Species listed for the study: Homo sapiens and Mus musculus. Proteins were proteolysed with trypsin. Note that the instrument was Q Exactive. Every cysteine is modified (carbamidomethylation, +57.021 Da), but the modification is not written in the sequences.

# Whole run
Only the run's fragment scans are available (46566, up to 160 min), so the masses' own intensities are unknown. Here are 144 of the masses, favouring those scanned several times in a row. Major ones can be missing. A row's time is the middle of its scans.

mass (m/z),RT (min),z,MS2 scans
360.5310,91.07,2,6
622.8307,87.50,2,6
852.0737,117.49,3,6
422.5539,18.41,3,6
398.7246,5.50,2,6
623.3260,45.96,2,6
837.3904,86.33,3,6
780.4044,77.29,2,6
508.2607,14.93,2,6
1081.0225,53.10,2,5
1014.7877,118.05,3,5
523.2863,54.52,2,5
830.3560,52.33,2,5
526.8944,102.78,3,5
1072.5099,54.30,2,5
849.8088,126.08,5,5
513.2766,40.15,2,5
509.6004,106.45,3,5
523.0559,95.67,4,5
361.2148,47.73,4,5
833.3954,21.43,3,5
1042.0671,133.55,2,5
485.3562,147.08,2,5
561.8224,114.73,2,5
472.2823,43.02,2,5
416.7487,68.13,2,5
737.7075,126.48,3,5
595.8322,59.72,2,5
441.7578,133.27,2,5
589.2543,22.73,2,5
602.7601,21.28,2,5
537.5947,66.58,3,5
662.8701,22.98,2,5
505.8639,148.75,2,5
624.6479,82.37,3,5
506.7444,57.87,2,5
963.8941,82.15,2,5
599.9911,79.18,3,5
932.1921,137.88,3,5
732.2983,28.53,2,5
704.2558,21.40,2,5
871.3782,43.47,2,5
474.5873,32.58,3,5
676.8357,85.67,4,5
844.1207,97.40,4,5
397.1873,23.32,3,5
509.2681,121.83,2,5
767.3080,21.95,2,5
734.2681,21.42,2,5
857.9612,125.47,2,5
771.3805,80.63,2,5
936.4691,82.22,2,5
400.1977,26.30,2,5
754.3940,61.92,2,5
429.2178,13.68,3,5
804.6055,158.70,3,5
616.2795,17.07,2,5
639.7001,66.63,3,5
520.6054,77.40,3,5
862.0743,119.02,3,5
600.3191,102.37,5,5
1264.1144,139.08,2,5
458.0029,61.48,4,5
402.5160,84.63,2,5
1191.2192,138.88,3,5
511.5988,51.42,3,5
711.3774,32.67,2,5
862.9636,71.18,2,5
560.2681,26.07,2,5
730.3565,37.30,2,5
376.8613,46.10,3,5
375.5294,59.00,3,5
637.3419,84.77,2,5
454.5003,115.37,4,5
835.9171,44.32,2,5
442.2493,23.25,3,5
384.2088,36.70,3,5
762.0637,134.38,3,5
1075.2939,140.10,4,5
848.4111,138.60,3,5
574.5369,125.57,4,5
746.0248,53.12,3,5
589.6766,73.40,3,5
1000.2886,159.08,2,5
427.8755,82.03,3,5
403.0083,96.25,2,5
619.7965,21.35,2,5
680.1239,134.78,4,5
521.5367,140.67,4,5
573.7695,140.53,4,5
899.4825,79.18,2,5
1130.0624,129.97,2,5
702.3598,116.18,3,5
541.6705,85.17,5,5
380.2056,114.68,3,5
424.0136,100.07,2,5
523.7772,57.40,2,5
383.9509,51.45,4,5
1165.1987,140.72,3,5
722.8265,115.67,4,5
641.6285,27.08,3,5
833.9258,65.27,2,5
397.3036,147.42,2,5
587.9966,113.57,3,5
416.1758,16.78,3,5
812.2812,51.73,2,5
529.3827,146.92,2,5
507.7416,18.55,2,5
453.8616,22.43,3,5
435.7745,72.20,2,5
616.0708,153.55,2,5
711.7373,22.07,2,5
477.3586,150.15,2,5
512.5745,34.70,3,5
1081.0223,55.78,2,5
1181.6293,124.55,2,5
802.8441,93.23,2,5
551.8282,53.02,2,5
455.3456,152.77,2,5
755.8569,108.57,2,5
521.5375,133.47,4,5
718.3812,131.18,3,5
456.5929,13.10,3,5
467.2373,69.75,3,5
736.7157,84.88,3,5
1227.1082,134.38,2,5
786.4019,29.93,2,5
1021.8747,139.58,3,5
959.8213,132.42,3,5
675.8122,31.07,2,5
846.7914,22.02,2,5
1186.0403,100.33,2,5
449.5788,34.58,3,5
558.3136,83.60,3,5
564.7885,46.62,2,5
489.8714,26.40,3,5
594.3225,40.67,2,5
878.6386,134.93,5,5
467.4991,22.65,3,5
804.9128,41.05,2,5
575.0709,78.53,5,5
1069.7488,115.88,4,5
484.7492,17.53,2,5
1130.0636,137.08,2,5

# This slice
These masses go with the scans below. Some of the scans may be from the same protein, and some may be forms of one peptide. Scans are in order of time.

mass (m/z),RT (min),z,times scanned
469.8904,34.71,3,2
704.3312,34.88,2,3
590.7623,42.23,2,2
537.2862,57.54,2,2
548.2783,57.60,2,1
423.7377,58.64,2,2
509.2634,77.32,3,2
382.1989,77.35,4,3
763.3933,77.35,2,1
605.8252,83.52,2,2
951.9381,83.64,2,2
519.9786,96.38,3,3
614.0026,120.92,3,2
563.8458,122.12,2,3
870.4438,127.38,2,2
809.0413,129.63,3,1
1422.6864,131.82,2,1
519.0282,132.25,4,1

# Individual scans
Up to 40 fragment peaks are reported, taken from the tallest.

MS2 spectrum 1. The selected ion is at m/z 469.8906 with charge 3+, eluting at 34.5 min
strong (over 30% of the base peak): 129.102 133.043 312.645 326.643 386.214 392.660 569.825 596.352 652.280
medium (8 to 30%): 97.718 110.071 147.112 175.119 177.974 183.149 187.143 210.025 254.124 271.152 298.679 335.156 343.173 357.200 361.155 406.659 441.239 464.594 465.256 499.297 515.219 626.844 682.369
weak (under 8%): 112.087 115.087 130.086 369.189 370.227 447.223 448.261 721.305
What each peak is: y1 +R 175.119; y4 +GPG 386.214; y5 +L 499.297; y6 +P 596.352; y6++ 298.679; y8++ +HC 447.223; b3 +ARN[Deamidated] 343.173; b5 +GD 515.219; b6 +H 652.280; b6++ 326.643; b7++ +C 406.659; y4-NH3 369.189; imm H 110.071; imm R-NH3 112.087; imm C(cam) 133.043
Candidate peptides: {"ARN[Deamidated]GDHCPLGPGR": "fairly confident"}
Source protein: Growth/differentiation factor 15 (GDF15, Q99988, Homo sapiens)

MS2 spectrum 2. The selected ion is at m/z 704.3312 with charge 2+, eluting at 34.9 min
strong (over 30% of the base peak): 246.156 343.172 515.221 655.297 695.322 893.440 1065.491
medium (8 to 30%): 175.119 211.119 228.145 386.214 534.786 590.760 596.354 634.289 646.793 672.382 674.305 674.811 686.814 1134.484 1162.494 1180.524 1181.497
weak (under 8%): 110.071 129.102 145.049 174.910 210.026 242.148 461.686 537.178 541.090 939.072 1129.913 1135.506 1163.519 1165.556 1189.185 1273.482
Same neutral mass as scan 1, in a different charge state and at about the same time. Recurring here: that scan's b3, b5, y1, y4 and y6.
What each peak is: y1 +R 175.119; y4 +GPG 386.214; y6 +PL 596.354; y8 +HC 893.440; y10 +GD 1065.491; y11 +N[Deamidated] 1180.524; y11++ 590.760; b2 +AR 228.145; b3 +N[Deamidated] 343.172; b5 +GD 515.221; y11-H2O 1162.494; b2-NH3 211.119; p-H2O++ 695.322; imm H 110.071
Candidate peptides: {"ARN[Deamidated]GDHCPLGPGR": "confident"}
Source protein: Growth/differentiation factor 15 (GDF15, Q99988, Homo sapiens)

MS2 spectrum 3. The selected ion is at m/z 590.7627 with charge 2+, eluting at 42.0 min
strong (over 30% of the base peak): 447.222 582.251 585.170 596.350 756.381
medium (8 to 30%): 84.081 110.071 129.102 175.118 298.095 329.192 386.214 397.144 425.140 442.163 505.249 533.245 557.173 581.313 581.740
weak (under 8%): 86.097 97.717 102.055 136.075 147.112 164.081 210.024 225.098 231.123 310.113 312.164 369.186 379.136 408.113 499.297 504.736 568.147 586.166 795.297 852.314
Relative to scan 2, the neutral mass is about 227.14 Da lighter. The peaks in common include that scan's y1, y4 and y6.
What each peak is: y1 +R 175.118; y3 +PG 329.192; y4 +G 386.214; y5 +L 499.297; y6 +P 596.350; y7 +C 756.381; y8++ +H 447.222; y9++ +D 504.736; y10++ +G 533.245; b4 425.140; b5 +C 585.170; y3-NH3 312.164; y4-NH3 369.186; b4-NH3 408.113; b5-NH3 568.147; a4 397.144; a5 557.173; p-NH3++ 582.251; internal-HC 298.095; internal-GDH 310.113; imm L/I 86.097; imm H 110.071
Candidate peptides: {"N[Deamidated]GDHCPLGPGR": "confident"}
Source protein: Growth/differentiation factor 15 (GDF15, Q99988, Homo sapiens)

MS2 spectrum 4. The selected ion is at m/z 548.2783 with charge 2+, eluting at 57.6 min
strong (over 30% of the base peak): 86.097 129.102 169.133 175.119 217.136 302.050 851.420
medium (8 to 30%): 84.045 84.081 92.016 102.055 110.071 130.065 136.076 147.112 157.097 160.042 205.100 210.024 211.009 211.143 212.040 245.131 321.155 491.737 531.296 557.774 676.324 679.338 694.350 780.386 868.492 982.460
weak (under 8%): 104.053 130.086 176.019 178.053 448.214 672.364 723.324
What each peak is: y1 +K 147.112; y6 679.338; y7 +T 780.386; y8 +A 851.420; y9 +M 982.460; y9++ 491.737; b2 +IM 245.131; y1-H2O 129.102; y1-NH3 130.086; a2 217.136; imm Q-NH3 84.045; imm K-NH3 84.081; imm L/I 86.097; imm M 104.053
Candidate peptides: {"IMATPEQVGK with a sodium ion in place of a proton (+21.982 Da); the site is not settled": "fairly confident"}
Source protein: X-ray repair cross-complementing protein 6 (XRCC6, P12956, Homo sapiens)

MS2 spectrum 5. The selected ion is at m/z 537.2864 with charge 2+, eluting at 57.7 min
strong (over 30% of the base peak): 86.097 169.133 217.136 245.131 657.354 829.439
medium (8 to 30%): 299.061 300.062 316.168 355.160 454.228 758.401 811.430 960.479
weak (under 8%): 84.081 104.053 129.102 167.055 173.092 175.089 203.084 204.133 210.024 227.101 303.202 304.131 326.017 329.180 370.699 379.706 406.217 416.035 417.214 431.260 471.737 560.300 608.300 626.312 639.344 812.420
Relative to scan 4, this peptide measures about 21.98 Da lighter. Shared peaks include scan 4's b2. Moved by the same mass: scan 4's y6 to 657.354, y7 to 758.401, y8 to 829.439, y9 to 960.479.
What each peak is: y2 +GK 204.133; y3 +V 303.202; y4 +Q 431.260; y5 +E 560.300; y6 +P 657.354; y6++ 329.180; y7 +T 758.401; y7++ 379.706; y8 +A 829.439; y9 +M 960.479; b2 +IM 245.131; b3 +A 316.168; b4 +T 417.214; y1-H2O 129.102; y6-H2O 639.344; y7-H2O++ 370.699; y8-H2O 811.430; y8-H2O++ 406.217; y9-H2O++ 471.737; a2 217.136; internal-AT 173.092; internal-MA-CO 175.089; internal-MA 203.084; internal-PE 227.101; internal-MAT 304.131; internal-PEQ 355.160; internal-PEQV 454.228; imm K-NH3 84.081; imm L/I 86.097; imm M 104.053
Candidate peptides: {"IMATPEQVGK": "confident"}
Source protein: X-ray repair cross-complementing protein 6 (XRCC6, P12956, Homo sapiens)

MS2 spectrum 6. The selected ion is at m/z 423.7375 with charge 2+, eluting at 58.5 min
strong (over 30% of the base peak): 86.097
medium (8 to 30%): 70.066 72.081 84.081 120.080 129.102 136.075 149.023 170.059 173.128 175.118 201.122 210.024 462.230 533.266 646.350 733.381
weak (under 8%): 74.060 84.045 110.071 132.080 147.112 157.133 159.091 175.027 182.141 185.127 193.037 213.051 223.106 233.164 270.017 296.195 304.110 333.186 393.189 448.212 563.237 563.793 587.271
What each peak is: y1 +R 175.118; y3 +AS 333.186; y4 +E 462.230; y5 +A 533.266; y6 +L 646.350; y7 +S 733.381; b2 +LS 201.122; y4-NH3++ 223.106; b3-H2O 296.195; a2 173.128; internal-LA-CO 157.133; internal-LA 185.127; imm E-H2O 84.045; imm L/I 86.097
Candidate peptides: {"LSLAEASR": "confident"}
Source protein: Growth/differentiation factor 15 (GDF15, Q99988, Homo sapiens)

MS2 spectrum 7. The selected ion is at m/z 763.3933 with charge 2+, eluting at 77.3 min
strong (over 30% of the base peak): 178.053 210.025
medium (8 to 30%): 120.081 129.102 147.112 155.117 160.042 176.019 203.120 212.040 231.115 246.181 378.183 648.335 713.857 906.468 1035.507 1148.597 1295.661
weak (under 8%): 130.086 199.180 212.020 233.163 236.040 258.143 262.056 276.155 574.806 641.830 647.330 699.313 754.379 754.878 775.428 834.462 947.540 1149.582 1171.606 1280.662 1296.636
What each peak is: y1 +K 147.112; y2 +E 276.155; y5 +NEK 647.330; y6 +K 775.428; y7 +M 906.468; y8 +E 1035.507; y9 +L 1148.597; y9++ 574.806; y10 +F 1295.661; y10++ 648.335; y11++ +M 713.857; b2 +VM 231.115; b3 +F 378.183; y1-H2O 129.102; y1-NH3 130.086; y2-H2O 258.143; a2 203.120; p-H2O++ 754.379; p-NH3++ 754.878; imm F 120.081
Candidate peptides: {"VMFLEMKNEKEK": "confident"}
Source protein: Sperm-associated antigen 5 (SPAG5, Q96R06, Homo sapiens)

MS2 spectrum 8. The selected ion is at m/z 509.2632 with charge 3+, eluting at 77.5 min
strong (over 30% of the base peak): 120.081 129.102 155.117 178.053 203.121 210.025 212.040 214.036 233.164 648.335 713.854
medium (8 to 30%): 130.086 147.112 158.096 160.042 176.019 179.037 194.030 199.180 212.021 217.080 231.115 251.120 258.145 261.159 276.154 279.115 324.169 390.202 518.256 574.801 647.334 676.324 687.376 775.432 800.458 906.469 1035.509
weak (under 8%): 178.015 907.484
Same neutral mass as scan 7, in a different charge state and at about the same time. The peaks in common include that scan's y2, y5, y6, y7, y8, y9++, y10++ and y11++.
What each peak is: y1 +K 147.112; y2 +E 276.154; y5 +NEK 647.334; y5++ 324.169; y6 +K 775.432; y7 +M 906.469; y8 +E 1035.509; y8++ 518.256; y9++ +L 574.801; y10++ +F 648.335; y11++ +M 713.854; b2 +VM 231.115; y1-H2O 129.102; y1-NH3 130.086; y2-H2O 258.145; a2 203.121; internal-FLE 390.202; imm F 120.081
Candidate peptides: {"VMFLEMKNEKEK": "confident"}
Source protein: Sperm-associated antigen 5 (SPAG5, Q96R06, Homo sapiens)

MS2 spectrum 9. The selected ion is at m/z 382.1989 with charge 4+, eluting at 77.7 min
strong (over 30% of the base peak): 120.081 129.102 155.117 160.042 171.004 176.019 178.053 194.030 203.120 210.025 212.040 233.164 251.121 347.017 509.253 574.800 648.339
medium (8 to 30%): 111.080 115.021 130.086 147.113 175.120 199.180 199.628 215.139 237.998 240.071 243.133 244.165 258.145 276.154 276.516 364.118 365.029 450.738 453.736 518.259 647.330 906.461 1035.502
The same neutral mass as scan 8, at another charge and at about the same time. Recurring here: that scan's y1, y2, y5, y7, y8, y8++, y9++ and y10++.
What each peak is: y1 +K 147.113; y2 +E 276.154; y5 +NEK 647.330; y7 +MK 906.461; y7++ 453.736; y8 +E 1035.502; y8++ 518.259; y9++ +L 574.800; y10++ +F 648.339; y1-H2O 129.102; y1-NH3 130.086; y2-H2O 258.145; y8-H2O++ 509.253; a2 203.120; imm F 120.081
Candidate peptides: {"VMFLEMKNEKEK": "confident"}
Source protein: Sperm-associated antigen 5 (SPAG5, Q96R06, Homo sapiens)

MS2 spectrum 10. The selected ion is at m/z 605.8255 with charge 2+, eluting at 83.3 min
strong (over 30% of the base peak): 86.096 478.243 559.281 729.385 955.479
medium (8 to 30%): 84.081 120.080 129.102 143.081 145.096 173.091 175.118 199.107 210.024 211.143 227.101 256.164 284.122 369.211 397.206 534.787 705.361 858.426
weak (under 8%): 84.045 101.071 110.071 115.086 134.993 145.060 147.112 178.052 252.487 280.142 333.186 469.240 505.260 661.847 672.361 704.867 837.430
What each peak is: y1 +R 175.118; y3 +AS 333.186; y5 +PE 559.281; y6 +L 672.361; y7 +G 729.385; y8 +E 858.426; y9 +P 955.479; y9++ 478.243; y10++ +L 534.787; b2 +AA 143.081; b3 +L 256.164; y9-H2O++ 469.240; a2 115.086; internal-PE-CO 199.107; internal-LP 211.143; internal-PE 227.101; internal-PEG 284.122; internal-LPEG 397.206; imm E-H2O 84.045; imm L/I 86.096
Candidate peptides: {"AALPEGLPEASR": "confident"}
Source protein: Growth/differentiation factor 15 (GDF15, Q99988, Homo sapiens)

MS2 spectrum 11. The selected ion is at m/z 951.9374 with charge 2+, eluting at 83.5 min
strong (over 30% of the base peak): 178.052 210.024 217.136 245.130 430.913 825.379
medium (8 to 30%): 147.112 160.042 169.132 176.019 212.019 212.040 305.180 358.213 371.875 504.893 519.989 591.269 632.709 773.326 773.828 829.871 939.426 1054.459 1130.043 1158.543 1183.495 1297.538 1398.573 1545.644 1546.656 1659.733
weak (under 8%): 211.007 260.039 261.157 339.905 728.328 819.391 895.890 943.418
What each peak is: y1 +K 147.112; y3 +SA 305.180; y6 +GND 591.269; y7 +H 728.328; y8 +P 825.379; y9 +N 939.426; y11 +ED 1183.495; y12 +N 1297.538; y13 +T 1398.573; y14 +F 1545.644; y14++ 773.326; y15++ +L 829.871; b2 +IM 245.130; b3 +L 358.213; a2 217.136; p-NH3++ 943.418; internal-LF 261.157; y14++ iso1 773.828; y14 iso1 1546.656
Candidate peptides: {"IMLFTNEDNPHGNDSAK": "confident"}
Source protein: X-ray repair cross-complementing protein 6 (XRCC6, P12956, Homo sapiens)

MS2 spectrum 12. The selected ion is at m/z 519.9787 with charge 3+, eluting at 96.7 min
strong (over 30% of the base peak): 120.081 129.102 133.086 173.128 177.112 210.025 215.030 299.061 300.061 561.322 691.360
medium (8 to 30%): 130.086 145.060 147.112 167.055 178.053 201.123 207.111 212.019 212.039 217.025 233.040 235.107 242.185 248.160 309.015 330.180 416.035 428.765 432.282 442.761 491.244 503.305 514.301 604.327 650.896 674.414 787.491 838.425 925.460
What each peak is: y1 +K 147.112; y2 +T 248.160; y4 +AL 432.282; y5 +E 561.322; y6 +L 674.414; y7 +L 787.491; y11++ 650.896; b2 +SG 145.060; b8++ 442.761; y1-H2O 129.102; y1-NH3 130.086; p-NH3+++ 514.301
Candidate peptides: {"SGLKKQELLEALTK": "confident"}
Source protein: X-ray repair cross-complementing protein 6 (XRCC6, P12956, Homo sapiens)

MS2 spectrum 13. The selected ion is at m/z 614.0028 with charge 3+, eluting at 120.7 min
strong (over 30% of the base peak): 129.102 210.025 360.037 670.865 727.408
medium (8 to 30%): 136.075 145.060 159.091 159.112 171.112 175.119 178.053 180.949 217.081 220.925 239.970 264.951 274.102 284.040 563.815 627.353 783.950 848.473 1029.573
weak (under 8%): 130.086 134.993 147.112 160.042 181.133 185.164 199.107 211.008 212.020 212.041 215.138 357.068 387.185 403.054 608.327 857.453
What each peak is: y1 +R 175.119; y5 627.353; y11++ 670.865; y12++ +I 727.408; y13++ +L 783.950; y14++ +E 848.473; b2 +SG 145.060; b3 +E 274.102; b4 +L 387.185; p-NH3+++ 608.327
Candidate peptides: {"SGELISLREEVTHLTR": "fairly confident"}
Source protein: Sperm-associated antigen 5 (SPAG5, Q96R06, Homo sapiens)

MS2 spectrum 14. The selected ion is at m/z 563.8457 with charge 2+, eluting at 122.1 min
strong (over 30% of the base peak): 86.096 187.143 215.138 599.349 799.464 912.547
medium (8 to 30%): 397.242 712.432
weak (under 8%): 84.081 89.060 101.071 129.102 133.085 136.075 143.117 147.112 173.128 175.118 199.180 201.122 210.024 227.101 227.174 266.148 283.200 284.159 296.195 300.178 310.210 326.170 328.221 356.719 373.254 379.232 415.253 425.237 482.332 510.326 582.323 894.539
What each peak is: y1 +R 175.118; y3 +VV 373.254; y5 +PE 599.349; y5++ 300.178; y6 +I 712.432; y6++ 356.719; y7 +S 799.464; y8 +L 912.547; b2 +TL 215.138; b3 +L 328.221; b4 +S 415.253; y5-NH3 582.323; y8-H2O 894.539; b3-H2O 310.210; b4-H2O 397.242; b5-H2O 510.326; a2 187.143; internal-LS-CO 173.128; internal-LL-CO 199.180; internal-LS 201.122; internal-PE 227.101; internal-LL 227.174; internal-PEV 326.170; internal-PEVV 425.237; imm L/I 86.096
Candidate peptides: {"TLLSIPEVVR": "confident"}
Source protein: Sperm-associated antigen 5 (SPAG5, Q96R06, Homo sapiens)

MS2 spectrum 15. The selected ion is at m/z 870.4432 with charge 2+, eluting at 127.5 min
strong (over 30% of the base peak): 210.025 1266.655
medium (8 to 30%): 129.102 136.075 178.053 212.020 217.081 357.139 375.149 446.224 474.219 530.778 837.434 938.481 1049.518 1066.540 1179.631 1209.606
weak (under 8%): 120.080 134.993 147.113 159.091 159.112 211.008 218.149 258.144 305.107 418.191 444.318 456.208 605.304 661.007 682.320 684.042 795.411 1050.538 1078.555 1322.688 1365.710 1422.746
What each peak is: y1 +K 147.113; y2 +A 218.149; y4 +LL 444.318; y7 +YDD 837.434; y8 +T 938.481; y9 +Q 1066.540; y10 +L 1179.631; y11 +S 1266.655; y13 +GV 1422.746; b2 +TD 217.081; b4 +TG 375.149; b5 +V 474.219; y1-H2O 129.102; y9-NH3 1049.518; b4-H2O 357.139; b5-H2O 456.208; a5 446.224; internal-TGV 258.144; imm Y 136.075
Candidate peptides: {"TDTGVSLQTYDDLLAK": "confident"}
Source protein: Growth/differentiation factor 15 (GDF15, Q99988, Homo sapiens)

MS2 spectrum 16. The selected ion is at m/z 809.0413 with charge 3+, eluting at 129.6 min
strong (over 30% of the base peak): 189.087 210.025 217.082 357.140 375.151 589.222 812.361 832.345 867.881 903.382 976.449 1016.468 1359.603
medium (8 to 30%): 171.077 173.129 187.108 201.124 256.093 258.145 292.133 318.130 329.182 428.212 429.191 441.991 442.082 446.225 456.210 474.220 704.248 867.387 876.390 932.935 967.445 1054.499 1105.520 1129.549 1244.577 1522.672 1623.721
Against scan 15, this peptide measures about 685.23 Da heavier. The peaks in common include that scan's b2, b4 and b5. Shifted by that mass: scan 15's y1 to 832.345 (y6 here), y2 to 903.382 (y7 here), y4 to 1129.549 (y9 here), y7 to 1522.672 (y12 here), y8 to 1623.721 (y13 here).
What each peak is: y2 +CI 292.133; y3 +H 429.191; y4 +C 589.222; y5 +D 704.248; y6 +K 832.345; y7 +A 903.382; y8 +L 1016.468; y9 +L 1129.549; y10 +D 1244.577; y11 +D 1359.603; y12 +Y 1522.672; y13 +T 1623.721; y13++ 812.361; y14++ +Q 876.390; y15++ +L 932.935; y16++ +S 976.449; y18++ +GV 1054.499; b2 +TD 217.082; b3 +T 318.130; b4 +G 375.151; b5 +V 474.220; y14-H2O++ 867.387; y14-NH3++ 867.881; y16-H2O++ 967.445; b4-H2O 357.140; b5-H2O 456.210; a2 189.087; a5 446.225; internal-SL-CO 173.129; internal-VS 187.108; internal-SL 201.124; internal-TGV 258.145; internal-SLQ 329.182
Candidate peptides: {"TDTGVSLQTYDDLLAKDCHCI": "confident"}
Source protein: Growth/differentiation factor 15 (GDF15, Q99988, Homo sapiens)

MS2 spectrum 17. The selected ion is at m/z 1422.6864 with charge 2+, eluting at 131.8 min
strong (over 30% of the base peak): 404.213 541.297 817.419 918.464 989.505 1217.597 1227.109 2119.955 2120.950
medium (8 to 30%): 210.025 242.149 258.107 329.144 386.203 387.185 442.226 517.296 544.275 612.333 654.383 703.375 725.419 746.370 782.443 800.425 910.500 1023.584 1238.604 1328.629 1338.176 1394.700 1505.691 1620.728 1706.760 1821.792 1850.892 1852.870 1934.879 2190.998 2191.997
What each peak is: y3 +QEK 404.213; y4 +I 517.296; y5 +W 703.375; y6 +N 817.419; y7 +T 918.464; y8 +A 989.505; y10 +PM 1217.597; y12 +CQ 1505.691; y14 +SN 1706.760; y15 +D 1821.792; y16 +L 1934.879; y18 +GQ 2119.955; y19 +A 2190.998; b5 541.297; b6 +L 654.383; b7 +A 725.419; b8 +G 782.443; b9 +Q 910.500; b10 +L 1023.584; y3-H2O 386.203; y3-NH3 387.185; y11-NH3 1328.629; internal-LQ 242.149; internal-QE 258.107; internal-QEA 329.144; internal-LQEA 442.226; y18 iso1 2120.950; y19 iso1 2191.997
Candidate peptides: {"VLQEALAGQLDSNCQPMATNWIQEK": "confident"}
Source protein: Sperm-associated antigen 5 (SPAG5, Q96R06, Homo sapiens)

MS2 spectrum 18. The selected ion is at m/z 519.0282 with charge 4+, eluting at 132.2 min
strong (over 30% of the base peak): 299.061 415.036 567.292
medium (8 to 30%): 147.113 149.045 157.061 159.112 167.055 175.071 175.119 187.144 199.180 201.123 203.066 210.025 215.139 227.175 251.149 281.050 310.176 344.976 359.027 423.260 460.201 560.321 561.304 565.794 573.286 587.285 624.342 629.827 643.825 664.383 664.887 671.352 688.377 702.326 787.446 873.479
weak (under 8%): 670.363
What each peak is: y1 +K 147.113; y2 +Y 310.176; y3 +I 423.260; y4 +H 560.321; y5 +Q 688.377; y6 +V 787.446; y9++ +DDI 565.794; y15+++ 624.342; b2 +SD 203.066; b4 +KE 460.201; b5 +L 573.286; b6 +E 702.326; b10++ 587.285; b11++ +I 643.825; y5-NH3 671.352; a2 175.071
Candidate peptides: {"SDKELEKLDDIVQHIYK": "confident"}
Source protein: Sperm-associated antigen 5 (SPAG5, Q96R06, Homo sapiens)

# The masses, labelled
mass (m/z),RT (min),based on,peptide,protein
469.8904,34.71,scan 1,ARN[Deamidated]GDHCPLGPGR,GDF15
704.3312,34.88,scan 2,ARN[Deamidated]GDHCPLGPGR,GDF15
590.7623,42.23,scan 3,N[Deamidated]GDHCPLGPGR,GDF15
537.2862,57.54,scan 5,IMATPEQVGK,XRCC6
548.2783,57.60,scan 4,IMATPEQVGK with a sodium ion in place of a proton (+21.982 Da); the site is not settled,XRCC6
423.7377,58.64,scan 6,LSLAEASR,GDF15
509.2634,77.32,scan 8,VMFLEMKNEKEK,SPAG5
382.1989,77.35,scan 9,VMFLEMKNEKEK,SPAG5
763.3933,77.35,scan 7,VMFLEMKNEKEK,SPAG5
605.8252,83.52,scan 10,AALPEGLPEASR,GDF15
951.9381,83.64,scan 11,IMLFTNEDNPHGNDSAK,XRCC6
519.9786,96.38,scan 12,SGLKKQELLEALTK,XRCC6
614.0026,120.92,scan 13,SGELISLREEVTHLTR,SPAG5
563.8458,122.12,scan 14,TLLSIPEVVR,SPAG5
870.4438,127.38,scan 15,TDTGVSLQTYDDLLAK,GDF15
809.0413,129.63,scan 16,TDTGVSLQTYDDLLAKDCHCI,GDF15
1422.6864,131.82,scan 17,VLQEALAGQLDSNCQPMATNWIQEK,SPAG5
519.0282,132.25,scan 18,SDKELEKLDDIVQHIYK,SPAG5

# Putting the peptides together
- Scans 1, 2, 3, 6, 10, 15 and 16: 6 peptides of Growth/differentiation factor 15 (GDF15, Q99988, Homo sapiens). These scans cover residues 30-37, 108-119, 197-209 and 288-308 of its 308 residues.
- Scans 4, 5, 11 and 12: 3 peptides of X-ray repair cross-complementing protein 6 (XRCC6, P12956, Homo sapiens). These scans cover residues 166-182, 452-461 and 592-605 of its 609 residues.
- Scans 7, 8, 9, 13, 14, 17 and 18: 5 peptides of Sperm-associated antigen 5 (SPAG5, Q96R06, Homo sapiens). These scans cover residues 1062-1077, 1088-1112, 1124-1135 and 1154-1180 of its 1193 residues.